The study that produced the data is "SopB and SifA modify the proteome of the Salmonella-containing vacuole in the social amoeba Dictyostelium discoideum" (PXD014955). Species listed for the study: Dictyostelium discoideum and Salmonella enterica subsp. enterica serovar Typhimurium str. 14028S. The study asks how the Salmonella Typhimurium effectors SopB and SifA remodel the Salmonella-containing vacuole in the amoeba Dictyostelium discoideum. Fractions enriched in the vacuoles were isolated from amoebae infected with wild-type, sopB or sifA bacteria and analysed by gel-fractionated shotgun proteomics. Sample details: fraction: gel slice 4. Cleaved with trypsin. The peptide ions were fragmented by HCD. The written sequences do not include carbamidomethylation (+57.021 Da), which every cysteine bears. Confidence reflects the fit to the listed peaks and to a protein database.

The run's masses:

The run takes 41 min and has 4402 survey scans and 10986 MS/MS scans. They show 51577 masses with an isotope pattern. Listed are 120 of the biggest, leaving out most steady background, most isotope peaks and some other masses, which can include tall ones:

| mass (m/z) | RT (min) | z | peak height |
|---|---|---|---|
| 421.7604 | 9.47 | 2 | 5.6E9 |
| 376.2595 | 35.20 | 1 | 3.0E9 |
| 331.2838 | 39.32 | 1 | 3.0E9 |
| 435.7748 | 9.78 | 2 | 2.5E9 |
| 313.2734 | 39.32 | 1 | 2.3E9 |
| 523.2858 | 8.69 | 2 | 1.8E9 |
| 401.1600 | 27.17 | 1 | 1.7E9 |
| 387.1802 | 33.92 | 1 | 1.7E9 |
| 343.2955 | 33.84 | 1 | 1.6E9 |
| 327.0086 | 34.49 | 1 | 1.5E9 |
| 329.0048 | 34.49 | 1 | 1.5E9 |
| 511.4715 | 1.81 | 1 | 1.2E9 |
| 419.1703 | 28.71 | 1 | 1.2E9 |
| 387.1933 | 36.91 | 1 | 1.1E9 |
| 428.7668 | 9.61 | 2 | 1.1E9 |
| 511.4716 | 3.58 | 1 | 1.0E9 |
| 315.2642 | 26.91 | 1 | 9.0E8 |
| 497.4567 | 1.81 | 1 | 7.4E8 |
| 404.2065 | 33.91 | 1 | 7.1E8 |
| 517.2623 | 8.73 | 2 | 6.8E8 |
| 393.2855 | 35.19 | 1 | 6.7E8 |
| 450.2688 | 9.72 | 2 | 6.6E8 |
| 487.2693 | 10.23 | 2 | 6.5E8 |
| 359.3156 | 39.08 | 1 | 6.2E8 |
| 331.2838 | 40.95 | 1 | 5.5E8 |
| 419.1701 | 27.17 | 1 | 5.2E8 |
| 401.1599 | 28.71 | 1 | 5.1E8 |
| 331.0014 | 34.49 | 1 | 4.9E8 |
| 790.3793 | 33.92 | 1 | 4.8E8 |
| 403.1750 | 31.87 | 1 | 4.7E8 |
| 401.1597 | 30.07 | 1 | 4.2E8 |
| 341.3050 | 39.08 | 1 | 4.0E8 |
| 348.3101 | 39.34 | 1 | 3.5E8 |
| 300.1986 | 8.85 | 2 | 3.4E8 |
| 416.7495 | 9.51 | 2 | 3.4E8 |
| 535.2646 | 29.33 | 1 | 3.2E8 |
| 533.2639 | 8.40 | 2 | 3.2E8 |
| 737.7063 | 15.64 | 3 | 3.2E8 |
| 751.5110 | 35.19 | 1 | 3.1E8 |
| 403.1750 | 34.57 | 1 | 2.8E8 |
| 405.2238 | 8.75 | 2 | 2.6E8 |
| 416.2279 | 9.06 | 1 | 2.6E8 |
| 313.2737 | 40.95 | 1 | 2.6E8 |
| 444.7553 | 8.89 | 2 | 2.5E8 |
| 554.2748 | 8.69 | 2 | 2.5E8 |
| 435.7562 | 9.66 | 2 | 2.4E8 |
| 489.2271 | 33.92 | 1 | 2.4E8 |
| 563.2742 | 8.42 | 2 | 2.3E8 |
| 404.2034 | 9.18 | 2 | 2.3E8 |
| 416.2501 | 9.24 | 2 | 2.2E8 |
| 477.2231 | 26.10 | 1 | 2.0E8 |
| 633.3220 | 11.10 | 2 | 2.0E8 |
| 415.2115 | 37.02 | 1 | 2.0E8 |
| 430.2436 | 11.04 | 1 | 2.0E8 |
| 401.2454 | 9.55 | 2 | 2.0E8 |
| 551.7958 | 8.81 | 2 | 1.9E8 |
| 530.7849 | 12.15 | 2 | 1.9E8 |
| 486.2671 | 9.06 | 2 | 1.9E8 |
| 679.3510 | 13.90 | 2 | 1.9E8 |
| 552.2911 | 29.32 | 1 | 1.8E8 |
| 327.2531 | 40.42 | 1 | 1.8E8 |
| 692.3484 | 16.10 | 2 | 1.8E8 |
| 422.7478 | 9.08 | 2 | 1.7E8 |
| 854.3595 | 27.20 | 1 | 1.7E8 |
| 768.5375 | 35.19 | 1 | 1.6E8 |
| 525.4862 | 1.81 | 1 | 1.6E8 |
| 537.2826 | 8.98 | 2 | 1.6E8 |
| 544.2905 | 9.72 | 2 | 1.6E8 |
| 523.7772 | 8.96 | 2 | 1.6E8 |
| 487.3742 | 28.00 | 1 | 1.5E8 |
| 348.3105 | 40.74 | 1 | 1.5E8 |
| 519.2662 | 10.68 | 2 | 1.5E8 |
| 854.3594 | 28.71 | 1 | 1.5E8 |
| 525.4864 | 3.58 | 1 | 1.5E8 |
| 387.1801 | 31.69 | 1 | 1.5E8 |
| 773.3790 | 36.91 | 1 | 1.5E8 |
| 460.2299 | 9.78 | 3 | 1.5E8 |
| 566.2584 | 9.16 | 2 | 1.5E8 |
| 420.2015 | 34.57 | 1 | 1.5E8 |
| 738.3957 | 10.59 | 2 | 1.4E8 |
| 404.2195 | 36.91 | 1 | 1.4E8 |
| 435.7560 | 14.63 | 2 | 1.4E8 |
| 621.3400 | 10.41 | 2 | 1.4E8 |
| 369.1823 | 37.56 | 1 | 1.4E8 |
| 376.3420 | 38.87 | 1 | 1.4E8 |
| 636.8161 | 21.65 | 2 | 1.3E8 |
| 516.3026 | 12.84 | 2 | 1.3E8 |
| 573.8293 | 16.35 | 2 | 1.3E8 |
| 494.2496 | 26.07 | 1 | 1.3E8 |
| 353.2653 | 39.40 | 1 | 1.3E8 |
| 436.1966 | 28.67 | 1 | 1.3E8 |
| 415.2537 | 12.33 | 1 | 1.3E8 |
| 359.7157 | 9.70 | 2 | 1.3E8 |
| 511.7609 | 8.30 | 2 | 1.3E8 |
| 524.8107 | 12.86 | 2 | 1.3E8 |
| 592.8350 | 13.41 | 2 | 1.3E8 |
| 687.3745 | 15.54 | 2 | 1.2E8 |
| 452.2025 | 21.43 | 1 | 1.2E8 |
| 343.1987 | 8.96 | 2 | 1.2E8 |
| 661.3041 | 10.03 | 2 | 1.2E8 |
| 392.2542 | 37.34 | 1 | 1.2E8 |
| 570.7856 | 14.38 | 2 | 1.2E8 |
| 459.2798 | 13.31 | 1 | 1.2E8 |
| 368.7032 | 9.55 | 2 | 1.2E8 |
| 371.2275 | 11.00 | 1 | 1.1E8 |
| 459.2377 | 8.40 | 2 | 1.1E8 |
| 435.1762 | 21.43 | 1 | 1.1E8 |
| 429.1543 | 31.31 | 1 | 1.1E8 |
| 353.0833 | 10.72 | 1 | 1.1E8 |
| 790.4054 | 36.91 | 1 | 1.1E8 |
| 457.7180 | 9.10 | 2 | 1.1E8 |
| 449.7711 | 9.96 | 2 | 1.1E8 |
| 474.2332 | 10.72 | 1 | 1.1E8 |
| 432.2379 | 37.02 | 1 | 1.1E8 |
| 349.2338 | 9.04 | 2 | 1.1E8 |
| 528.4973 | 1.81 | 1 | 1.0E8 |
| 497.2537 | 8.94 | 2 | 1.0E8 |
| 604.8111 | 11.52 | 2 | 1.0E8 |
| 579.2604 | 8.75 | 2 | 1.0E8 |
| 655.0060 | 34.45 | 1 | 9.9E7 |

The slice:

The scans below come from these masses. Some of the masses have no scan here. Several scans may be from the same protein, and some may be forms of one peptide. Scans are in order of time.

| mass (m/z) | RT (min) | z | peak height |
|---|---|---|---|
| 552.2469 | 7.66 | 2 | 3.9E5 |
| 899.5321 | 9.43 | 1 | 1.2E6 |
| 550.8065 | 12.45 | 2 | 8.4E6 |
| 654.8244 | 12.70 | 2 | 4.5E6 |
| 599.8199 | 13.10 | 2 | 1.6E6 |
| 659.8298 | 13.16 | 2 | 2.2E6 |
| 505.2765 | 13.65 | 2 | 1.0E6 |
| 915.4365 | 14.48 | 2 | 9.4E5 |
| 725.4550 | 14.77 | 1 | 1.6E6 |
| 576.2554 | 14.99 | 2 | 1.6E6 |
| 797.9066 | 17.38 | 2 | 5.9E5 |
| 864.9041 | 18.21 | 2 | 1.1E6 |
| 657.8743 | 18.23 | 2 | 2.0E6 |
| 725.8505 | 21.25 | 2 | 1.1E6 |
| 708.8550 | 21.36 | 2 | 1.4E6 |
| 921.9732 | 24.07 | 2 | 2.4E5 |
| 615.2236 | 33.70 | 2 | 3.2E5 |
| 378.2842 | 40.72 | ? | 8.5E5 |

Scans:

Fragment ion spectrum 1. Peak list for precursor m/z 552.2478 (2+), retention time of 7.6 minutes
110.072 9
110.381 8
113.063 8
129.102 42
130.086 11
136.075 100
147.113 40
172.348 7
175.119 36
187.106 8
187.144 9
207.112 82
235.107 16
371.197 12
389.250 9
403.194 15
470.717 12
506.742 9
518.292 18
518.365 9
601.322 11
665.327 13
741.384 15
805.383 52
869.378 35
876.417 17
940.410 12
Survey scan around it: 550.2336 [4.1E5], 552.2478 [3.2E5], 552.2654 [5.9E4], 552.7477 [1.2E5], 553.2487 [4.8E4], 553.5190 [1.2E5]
First choice: YAGM[Oxidation]M[Oxidation]ETIR
Certainty: 99%
Lower-ranked matches: -
Peaks accounted for: 175.119 (y1+) | 389.250 (y3+) | 518.292 (y4+) | 665.327 (y5+) | 869.378 (y7+) | 470.717 (y8++) | 235.107 (b2+) | 805.383 (y7-CH4SO+) | 876.417 (y8-CH4SO+) | 207.112 (a2+) | 136.075 (imm. Y)

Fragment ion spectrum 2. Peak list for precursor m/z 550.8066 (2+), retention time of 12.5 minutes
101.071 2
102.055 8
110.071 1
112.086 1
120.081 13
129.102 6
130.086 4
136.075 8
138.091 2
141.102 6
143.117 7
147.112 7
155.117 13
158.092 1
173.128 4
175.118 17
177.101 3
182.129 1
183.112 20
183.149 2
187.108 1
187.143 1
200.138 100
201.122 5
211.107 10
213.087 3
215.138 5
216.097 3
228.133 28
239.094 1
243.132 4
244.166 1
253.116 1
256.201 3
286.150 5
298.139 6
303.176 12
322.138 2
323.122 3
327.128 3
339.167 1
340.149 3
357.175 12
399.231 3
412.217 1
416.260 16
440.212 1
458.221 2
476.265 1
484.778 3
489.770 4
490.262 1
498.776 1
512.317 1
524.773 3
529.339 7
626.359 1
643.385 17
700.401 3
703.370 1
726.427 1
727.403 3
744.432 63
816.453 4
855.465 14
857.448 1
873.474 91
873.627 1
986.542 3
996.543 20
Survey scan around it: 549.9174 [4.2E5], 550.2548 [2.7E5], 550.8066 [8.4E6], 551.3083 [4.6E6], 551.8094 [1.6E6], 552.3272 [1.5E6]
First choice: NLETNLLQR
Certainty: 99%
Lower-ranked matches: -
Peaks accounted for: 175.118 (y1+) | 303.176 (y2+) | 416.260 (y3+) | 529.339 (y4+) | 643.385 (y5+) | 744.432 (y6+) | 873.474 (y7+) | 228.133 (b2+) | 357.175 (b3+) | 458.221 (b4+) | 158.092 (y1-NH3+) | 286.150 (y2-NH3+) | 399.231 (y3-NH3+) | 512.317 (y4-NH3+) | 626.359 (y5-NH3+) | 726.427 (y6-H2O+) | 727.403 (y6-NH3+) | 855.465 (y7-H2O+) | 484.778 (y8-H2O++) | 211.107 (b2-NH3+) | 339.167 (b3-H2O+) | 340.149 (b3-NH3+) | 440.212 (b4-H2O+) | 200.138 (a2+) | 215.138 (internal LE-CO) | 216.097 (internal TN) | 243.132 (internal LE) | 101.071 (imm. Q) | 102.055 (imm. E) | 112.086 (imm. R-NH3)

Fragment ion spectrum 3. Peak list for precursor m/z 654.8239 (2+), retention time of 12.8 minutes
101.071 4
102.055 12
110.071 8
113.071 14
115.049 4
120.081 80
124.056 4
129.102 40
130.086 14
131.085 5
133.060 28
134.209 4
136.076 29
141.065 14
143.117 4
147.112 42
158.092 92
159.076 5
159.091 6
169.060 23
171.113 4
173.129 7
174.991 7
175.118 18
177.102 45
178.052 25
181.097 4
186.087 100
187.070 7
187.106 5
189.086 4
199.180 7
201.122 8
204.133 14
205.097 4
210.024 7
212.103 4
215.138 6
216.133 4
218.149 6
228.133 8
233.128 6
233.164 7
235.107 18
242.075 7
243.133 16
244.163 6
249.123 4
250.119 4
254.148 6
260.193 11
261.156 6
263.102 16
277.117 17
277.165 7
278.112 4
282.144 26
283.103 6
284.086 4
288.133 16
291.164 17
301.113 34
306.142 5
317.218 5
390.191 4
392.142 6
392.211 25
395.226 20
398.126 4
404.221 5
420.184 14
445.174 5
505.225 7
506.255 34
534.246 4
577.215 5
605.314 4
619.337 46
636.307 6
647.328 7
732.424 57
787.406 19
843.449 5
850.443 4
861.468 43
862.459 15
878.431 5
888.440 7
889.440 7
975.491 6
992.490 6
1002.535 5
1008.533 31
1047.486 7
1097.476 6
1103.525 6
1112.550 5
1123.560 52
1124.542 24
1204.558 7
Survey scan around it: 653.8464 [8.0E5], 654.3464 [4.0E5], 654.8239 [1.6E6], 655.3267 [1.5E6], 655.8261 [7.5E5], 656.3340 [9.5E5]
First choice: NADFEIINTGSK
Certainty: 99%
Lower-ranked matches: -
Peaks accounted for: 147.112 (y1+) | 291.164 (y3+) | 392.211 (y4+) | 506.255 (y5+) | 619.337 (y6+) | 732.424 (y7+) | 861.468 (y8+) | 1008.533 (y9+) | 1123.560 (y10+) | 186.087 (b2+) | 301.113 (b3+) | 129.102 (y1-H2O+) | 130.086 (y1-NH3+) | 216.133 (y2-H2O+) | 843.449 (y8-H2O+) | 169.060 (b2-NH3+) | 283.103 (b3-H2O+) | 284.086 (b3-NH3+) | 158.092 (a2+) | 141.065 (internal TG-H2O) | 159.076 (internal TG) | 187.070 (internal AD) | 215.138 (internal EI-CO) | 228.133 (internal IN) | 235.107 (internal DF-CO) | 243.133 (internal EI) | 249.123 (internal FE-CO) | 263.102 (internal DF) | 277.117 (internal FE) | 392.142 (internal DFE) | 505.225 (internal DFEI) | 102.055 (imm. E) | 120.081 (imm. F)

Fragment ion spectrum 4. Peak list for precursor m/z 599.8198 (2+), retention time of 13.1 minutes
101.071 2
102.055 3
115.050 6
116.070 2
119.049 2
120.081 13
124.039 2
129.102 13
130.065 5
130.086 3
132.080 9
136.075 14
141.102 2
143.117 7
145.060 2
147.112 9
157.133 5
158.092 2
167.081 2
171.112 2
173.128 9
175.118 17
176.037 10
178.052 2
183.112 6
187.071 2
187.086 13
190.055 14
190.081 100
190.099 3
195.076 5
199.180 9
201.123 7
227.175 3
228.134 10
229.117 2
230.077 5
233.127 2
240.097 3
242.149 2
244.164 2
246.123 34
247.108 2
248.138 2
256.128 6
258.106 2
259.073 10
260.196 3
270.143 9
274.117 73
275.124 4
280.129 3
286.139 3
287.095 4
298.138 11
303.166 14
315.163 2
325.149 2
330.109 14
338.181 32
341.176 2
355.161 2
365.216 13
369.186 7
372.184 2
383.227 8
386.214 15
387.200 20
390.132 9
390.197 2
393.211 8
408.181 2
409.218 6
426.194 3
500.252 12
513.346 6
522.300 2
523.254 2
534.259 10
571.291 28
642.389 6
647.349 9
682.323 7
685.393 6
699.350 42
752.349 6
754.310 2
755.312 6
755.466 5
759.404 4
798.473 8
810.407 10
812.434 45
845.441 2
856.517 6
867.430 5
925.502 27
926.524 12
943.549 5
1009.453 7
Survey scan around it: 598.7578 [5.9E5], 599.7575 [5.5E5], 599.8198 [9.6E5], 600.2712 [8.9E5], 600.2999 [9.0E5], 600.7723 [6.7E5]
First choice: SWLLQANPNR
Certainty: 99%
Lower-ranked matches: -
Peaks accounted for: 175.118 (y1+) | 386.214 (y3+) | 500.252 (y4+) | 571.291 (y5+) | 699.350 (y6+) | 812.434 (y7+) | 274.117 (b2+) | 387.200 (b3+) | 158.092 (y1-NH3+) | 682.323 (y6-NH3+) | 369.186 (b3-H2O+) | 246.123 (a2+) | 101.071 (imm. Q)

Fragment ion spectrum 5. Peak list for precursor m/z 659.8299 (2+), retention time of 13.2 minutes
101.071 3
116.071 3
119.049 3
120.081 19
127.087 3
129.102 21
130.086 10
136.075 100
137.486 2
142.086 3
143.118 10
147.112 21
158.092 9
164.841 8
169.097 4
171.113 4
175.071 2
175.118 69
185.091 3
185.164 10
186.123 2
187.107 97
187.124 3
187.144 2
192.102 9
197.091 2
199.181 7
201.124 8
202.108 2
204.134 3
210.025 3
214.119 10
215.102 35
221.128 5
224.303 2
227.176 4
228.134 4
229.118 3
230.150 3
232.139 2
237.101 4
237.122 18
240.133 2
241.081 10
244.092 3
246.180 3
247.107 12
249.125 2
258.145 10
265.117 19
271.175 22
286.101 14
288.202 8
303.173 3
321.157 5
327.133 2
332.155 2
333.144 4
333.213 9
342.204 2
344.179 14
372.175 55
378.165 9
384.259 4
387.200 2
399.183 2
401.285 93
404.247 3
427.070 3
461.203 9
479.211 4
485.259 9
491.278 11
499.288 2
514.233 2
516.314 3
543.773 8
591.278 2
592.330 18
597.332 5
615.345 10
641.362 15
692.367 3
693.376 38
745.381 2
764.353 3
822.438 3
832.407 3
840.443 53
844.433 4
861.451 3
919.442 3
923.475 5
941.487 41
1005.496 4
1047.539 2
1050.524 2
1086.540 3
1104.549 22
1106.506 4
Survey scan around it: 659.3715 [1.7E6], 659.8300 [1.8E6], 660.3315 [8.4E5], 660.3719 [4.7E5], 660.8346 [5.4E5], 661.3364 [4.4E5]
First choice: DVYTFTTSASVK
Certainty: 99%
Lower-ranked matches: -
Peaks accounted for: 147.112 (y1+) | 246.180 (y2+) | 333.213 (y3+) | 404.247 (y4+) | 491.278 (y5+) | 592.330 (y6+) | 693.376 (y7+) | 840.443 (y8+) | 941.487 (y9+) | 1104.549 (y10+) | 215.102 (b2+) | 378.165 (b3+) | 479.211 (b4+) | 129.102 (y1-H2O+) | 130.086 (y1-NH3+) | 822.438 (y8-H2O+) | 923.475 (y9-H2O+) | 1086.540 (y10-H2O+) | 543.773 (y10-H2O++) | 197.091 (b2-H2O+) | 461.203 (b4-H2O+) | 187.107 (a2+) | 221.128 (internal TF-CO) | 237.122 (internal YT-CO) | 240.133 (internal ASV-H2O) | 247.107 (internal YT-H2O) | 249.125 (internal TF) | 258.145 (internal ASV) | 265.117 (internal YT) | 120.081 (imm. F) | 136.075 (imm. Y)

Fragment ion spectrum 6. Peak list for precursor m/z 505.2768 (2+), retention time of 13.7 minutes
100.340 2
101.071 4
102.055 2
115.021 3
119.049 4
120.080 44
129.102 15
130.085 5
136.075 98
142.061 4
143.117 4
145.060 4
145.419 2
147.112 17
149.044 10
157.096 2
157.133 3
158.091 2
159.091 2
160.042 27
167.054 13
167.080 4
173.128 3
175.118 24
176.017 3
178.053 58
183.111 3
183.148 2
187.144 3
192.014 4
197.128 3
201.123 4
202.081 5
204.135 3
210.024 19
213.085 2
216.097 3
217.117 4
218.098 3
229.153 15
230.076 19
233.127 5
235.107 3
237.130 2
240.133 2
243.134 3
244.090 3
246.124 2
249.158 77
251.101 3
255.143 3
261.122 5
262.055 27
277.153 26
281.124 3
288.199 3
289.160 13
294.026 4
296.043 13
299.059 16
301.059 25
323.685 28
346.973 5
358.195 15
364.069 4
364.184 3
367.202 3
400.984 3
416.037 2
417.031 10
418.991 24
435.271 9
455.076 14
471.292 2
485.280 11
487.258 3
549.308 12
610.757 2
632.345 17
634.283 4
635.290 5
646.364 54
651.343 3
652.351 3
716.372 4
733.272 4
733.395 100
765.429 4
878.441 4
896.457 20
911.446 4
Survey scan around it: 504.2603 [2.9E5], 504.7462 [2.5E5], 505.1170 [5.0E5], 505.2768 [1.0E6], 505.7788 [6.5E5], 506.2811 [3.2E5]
First choice: LYSPNFLR
Certainty: 99%
Lower-ranked matches: -
Peaks accounted for: 175.118 (y1+) | 288.199 (y2+) | 435.271 (y3+) | 549.308 (y4+) | 646.364 (y5+) | 323.685 (y5++) | 733.395 (y6+) | 367.202 (y6++) | 896.457 (y7+) | 277.153 (b2+) | 364.184 (b3+) | 158.091 (y1-NH3+) | 716.372 (y6-NH3+) | 358.195 (y6-H2O++) | 878.441 (y7-H2O+) | 249.158 (a2+) | 251.101 (internal YS) | 120.080 (imm. F) | 136.075 (imm. Y)

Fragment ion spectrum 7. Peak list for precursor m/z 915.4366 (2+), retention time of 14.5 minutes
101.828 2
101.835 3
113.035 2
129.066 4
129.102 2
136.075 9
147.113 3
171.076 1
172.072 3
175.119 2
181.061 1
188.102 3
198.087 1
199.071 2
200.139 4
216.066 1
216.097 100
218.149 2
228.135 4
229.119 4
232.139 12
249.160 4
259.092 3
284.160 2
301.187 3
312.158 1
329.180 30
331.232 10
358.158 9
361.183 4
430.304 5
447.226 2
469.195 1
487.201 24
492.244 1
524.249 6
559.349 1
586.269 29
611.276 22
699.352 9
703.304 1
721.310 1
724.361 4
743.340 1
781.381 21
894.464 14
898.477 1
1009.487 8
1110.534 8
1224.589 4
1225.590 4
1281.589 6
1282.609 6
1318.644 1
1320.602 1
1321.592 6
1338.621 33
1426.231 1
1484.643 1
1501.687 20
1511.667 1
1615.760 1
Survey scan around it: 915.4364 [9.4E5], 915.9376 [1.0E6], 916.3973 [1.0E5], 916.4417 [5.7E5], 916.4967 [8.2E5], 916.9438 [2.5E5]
First choice: TNIYGGNTDLGISYEGR
Certainty: 99%
Lower-ranked matches: -
Peaks accounted for: 175.119 (y1+) | 232.139 (y2+) | 361.183 (y3+) | 524.249 (y4+) | 611.276 (y5+) | 724.361 (y6+) | 781.381 (y7+) | 894.464 (y8+) | 1009.487 (y9+) | 1110.534 (y10+) | 1224.589 (y11+) | 1281.589 (y12+) | 1338.621 (y13+) | 1501.687 (y14+) | 216.097 (b2+) | 329.180 (b3+) | 492.244 (b4+) | 1320.602 (y13-H2O+) | 1321.592 (y13-NH3+) | 1484.643 (y14-NH3+) | 198.087 (b2-H2O+) | 199.071 (b2-NH3+) | 312.158 (b3-NH3+) | 703.304 (b7-NH3+) | 188.102 (a2+) | 301.187 (a3+) | 172.072 (internal GN) | 200.139 (internal NI-CO) | 228.135 (internal NI) | 229.119 (internal DL) | 136.075 (imm. Y) | 1225.590 (y11+ isotope)

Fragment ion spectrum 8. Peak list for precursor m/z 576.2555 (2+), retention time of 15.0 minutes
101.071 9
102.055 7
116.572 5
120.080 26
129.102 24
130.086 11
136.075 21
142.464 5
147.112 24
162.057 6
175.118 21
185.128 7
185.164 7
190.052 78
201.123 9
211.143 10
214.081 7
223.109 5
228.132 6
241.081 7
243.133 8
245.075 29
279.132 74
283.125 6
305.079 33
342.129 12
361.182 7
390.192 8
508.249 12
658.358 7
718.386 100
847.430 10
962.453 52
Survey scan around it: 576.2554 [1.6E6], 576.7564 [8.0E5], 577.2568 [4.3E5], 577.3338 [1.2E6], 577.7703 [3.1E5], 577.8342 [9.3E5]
First choice: [Acetyl]-M[Oxidation]DEPLFGER
Certainty: 99%
Lower-ranked matches: -
Peaks accounted for: 175.118 (y1+) | 361.182 (y3+) | 508.249 (y4+) | 718.386 (y6+) | 847.430 (y7+) | 962.453 (y8+) | 190.052 (b1+) | 305.079 (b2+) | 241.081 (b2-CH4SO+) | 162.057 (a1+) | 211.143 (internal PL) | 245.075 (internal DE) | 342.129 (internal DEP) | 102.055 (imm. E) | 120.080 (imm. F)

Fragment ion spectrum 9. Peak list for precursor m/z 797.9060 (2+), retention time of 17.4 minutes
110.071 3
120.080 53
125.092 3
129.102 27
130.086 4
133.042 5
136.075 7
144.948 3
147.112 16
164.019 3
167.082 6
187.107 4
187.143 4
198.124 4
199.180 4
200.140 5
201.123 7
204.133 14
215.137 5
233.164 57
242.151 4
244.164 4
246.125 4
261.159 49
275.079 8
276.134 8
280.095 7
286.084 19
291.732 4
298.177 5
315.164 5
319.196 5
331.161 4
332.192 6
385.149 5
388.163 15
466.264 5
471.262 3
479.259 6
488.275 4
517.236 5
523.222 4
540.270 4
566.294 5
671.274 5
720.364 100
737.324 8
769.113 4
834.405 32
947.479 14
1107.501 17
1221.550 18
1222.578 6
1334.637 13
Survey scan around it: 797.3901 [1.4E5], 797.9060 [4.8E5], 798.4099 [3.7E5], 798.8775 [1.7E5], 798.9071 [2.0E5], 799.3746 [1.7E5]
First choice: FLINCLNPGSFQGK
Certainty: 99%
Lower-ranked matches: -
Peaks accounted for: 147.112 (y1+) | 204.133 (y2+) | 332.192 (y3+) | 479.259 (y4+) | 566.294 (y5+) | 720.364 (y7+) | 834.405 (y8+) | 947.479 (y9+) | 1221.550 (y11+) | 1334.637 (y12+) | 261.159 (b2+) | 129.102 (y1-H2O+) | 130.086 (y1-NH3+) | 187.107 (y2-NH3+) | 315.164 (y3-NH3+) | 471.262 (b4-NH3+) | 233.164 (a2+) | 275.079 (internal NC) | 276.134 (internal FQ) | 388.163 (internal INC) | 517.236 (internal PGSFQ) | 120.080 (imm. F) | 133.042 (imm. C(cam))

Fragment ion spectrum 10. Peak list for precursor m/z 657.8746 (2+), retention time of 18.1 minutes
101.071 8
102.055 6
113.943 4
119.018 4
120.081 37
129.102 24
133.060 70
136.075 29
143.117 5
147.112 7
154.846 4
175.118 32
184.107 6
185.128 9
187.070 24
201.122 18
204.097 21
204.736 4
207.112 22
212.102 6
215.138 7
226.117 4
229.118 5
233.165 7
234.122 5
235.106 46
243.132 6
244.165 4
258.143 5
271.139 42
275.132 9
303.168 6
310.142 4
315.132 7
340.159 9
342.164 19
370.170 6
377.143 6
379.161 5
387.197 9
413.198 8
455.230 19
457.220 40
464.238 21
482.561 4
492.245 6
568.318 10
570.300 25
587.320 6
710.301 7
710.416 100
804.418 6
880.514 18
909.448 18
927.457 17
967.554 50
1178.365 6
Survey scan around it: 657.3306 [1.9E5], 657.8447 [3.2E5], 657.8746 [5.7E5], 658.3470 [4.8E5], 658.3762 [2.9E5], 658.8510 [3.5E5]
First choice: YAISGIPLLPDR
Certainty: 99%
Lower-ranked matches: -
Peaks accounted for: 175.118 (y1+) | 387.197 (y3+) | 710.416 (y6+) | 880.514 (y8+) | 967.554 (y9+) | 235.106 (b2+) | 492.245 (b5+) | 370.170 (y3-NH3+) | 587.320 (b6-H2O+) | 207.112 (a2+) | 258.143 (internal ISG) | 136.075 (imm. Y)

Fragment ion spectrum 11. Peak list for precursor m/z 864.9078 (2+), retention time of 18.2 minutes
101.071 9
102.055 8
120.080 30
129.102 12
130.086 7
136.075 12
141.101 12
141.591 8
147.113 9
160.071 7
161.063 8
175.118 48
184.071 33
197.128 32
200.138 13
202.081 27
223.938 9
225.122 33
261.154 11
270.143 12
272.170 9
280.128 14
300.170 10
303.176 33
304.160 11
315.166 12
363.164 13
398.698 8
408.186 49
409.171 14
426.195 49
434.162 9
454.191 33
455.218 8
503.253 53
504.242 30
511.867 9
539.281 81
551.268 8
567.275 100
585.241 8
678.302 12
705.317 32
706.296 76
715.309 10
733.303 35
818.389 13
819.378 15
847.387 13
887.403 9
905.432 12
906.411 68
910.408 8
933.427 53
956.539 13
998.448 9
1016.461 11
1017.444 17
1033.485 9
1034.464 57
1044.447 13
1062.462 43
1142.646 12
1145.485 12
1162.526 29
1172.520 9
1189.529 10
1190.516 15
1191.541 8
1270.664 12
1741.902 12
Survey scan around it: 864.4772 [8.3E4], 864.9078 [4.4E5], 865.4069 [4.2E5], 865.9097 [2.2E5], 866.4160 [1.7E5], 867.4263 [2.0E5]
First choice: no confident match

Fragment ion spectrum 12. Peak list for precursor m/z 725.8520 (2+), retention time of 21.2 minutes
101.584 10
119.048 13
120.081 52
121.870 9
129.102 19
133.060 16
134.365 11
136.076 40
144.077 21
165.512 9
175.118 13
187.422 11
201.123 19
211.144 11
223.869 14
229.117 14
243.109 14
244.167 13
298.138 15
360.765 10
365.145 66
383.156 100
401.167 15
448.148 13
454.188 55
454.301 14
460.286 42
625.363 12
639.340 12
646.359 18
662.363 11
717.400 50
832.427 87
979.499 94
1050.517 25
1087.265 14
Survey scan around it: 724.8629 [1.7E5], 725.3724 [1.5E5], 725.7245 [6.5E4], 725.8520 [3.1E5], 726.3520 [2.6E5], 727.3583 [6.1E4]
First choice: [Gln->pyro-Glu]-QSTTAFDAWATLR
Certainty: 99%
Lower-ranked matches: -
Peaks accounted for: 175.118 (y1+) | 460.286 (y4+) | 646.359 (y5+) | 717.400 (y6+) | 832.427 (y7+) | 979.499 (y8+) | 1050.517 (y9+) | 401.167 (b4+) | 383.156 (b4-H2O+) | 454.188 (b5-H2O+) | 120.081 (imm. F)

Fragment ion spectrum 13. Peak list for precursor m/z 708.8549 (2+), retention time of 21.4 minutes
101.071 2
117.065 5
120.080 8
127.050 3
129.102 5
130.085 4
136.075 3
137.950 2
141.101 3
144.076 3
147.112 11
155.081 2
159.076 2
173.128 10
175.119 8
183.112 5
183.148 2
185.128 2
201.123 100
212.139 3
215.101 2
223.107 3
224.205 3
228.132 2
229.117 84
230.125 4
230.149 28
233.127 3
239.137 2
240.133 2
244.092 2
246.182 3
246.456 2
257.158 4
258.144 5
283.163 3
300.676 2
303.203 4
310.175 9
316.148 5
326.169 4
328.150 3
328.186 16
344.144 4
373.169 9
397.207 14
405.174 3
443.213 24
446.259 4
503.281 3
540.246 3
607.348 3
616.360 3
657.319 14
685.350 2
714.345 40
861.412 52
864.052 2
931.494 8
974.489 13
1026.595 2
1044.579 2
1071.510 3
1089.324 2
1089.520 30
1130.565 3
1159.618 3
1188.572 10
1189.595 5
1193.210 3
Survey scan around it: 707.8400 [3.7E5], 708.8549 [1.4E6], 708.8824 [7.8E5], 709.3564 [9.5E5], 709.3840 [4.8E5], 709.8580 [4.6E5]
First choice: DLVDIFGPYSYK
Certainty: 99%
Lower-ranked matches: -
Peaks accounted for: 147.112 (y1+) | 310.175 (y2+) | 397.207 (y3+) | 657.319 (y5+) | 714.345 (y6+) | 861.412 (y7+) | 974.489 (y8+) | 1089.520 (y9+) | 229.117 (b2+) | 328.186 (b3+) | 443.213 (b4+) | 129.102 (y1-H2O+) | 130.085 (y1-NH3+) | 1071.510 (y9-H2O+) | 685.350 (b6-H2O+) | 201.123 (a2+) | 155.081 (internal GP) | 215.101 (internal VD) | 405.174 (internal GPYS) | 120.080 (imm. F) | 136.075 (imm. Y)

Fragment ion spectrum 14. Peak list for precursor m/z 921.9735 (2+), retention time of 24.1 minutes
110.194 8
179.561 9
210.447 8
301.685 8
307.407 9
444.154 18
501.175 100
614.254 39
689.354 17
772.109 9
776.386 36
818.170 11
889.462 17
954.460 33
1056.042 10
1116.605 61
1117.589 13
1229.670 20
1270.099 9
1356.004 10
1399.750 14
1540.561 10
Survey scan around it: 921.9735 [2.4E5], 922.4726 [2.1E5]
First choice: [Gln->pyro-Glu]-QTCAGLINLLSGTGGLER
Certainty: 90%
Lower-ranked matches: -
Peaks accounted for: 689.354 (y7+) | 776.386 (y8+) | 889.462 (y9+) | 1116.605 (y11+) | 1229.670 (y12+) | 444.154 (b4+) | 501.175 (b5+) | 614.254 (b6+) | 954.460 (b9+)

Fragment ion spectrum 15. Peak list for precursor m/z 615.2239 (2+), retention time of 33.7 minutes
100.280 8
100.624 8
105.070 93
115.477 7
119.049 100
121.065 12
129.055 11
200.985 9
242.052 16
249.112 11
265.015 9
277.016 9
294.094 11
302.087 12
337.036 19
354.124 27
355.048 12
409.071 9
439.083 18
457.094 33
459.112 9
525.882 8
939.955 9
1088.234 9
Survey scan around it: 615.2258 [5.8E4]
First choice: unknown

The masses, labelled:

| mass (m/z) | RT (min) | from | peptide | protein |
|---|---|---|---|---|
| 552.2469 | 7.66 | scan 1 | YAGM[Oxidation]M[Oxidation]ETIR | myoI |
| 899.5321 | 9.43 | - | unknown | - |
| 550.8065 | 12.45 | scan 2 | NLETNLLQR | Uncharacterized protein (Q55GP7) |
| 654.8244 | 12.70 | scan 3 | NADFEIINTGSK | Uncharacterized protein (Q55GP7) |
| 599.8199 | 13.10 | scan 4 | SWLLQANPNR | Uncharacterized protein (Q55GP7) |
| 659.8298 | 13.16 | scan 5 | DVYTFTTSASVK | Uncharacterized protein (Q55GP7) |
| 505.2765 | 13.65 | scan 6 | LYSPNFLR | Peptidase S9 prolyl oligopeptidase catalytic domain-containing protein (Q54VS8) |
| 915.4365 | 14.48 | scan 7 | TNIYGGNTDLGISYEGR | Uncharacterized protein (Q55GP7) |
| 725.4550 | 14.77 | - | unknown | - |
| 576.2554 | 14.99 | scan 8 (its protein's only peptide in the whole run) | [Acetyl]-M[Oxidation]DEPLFGER | Transmembrane protein (Q553N3) (rests on one peptide) |
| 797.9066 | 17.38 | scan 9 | FLINCLNPGSFQGK | Peptidase S9 prolyl oligopeptidase catalytic domain-containing protein (Q54VS8) |
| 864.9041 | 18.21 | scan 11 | unknown | - |
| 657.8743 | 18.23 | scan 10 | YAISGIPLLPDR | Peptidase S9 prolyl oligopeptidase catalytic domain-containing protein (Q54VS8) |
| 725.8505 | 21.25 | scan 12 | [Gln->pyro-Glu]-QSTTAFDAWATLR | Uncharacterized protein (Q55GP7) |
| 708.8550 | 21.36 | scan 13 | DLVDIFGPYSYK | Uncharacterized protein (Q55GP7) |
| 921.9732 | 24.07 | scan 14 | [Gln->pyro-Glu]-QTCAGLINLLSGTGGLER | myoI |
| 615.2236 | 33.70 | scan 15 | unknown | - |
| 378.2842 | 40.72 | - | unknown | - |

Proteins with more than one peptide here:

- Scans 1 and 14: 2 peptides of Myosin-I heavy chain (myoI, Q9U1M8). These scans cover residues 605-613 and 646-663 of its 2357 residues.
- Scans 2, 3, 4, 5, 7, 12 and 13: 7 peptides of Uncharacterized protein (DDB_G0267570, Q55GP7). These scans cover residues 78-89, 214-225, 292-301, 367-379, 402-410, 426-442 and 529-540 of its 594 residues.
- Scans 6, 9 and 10: 3 peptides of Peptidase S9 prolyl oligopeptidase catalytic domain-containing protein (DDB_G0280159, Q54VS8). These scans cover residues 462-469 and 565-590 of its 908 residues.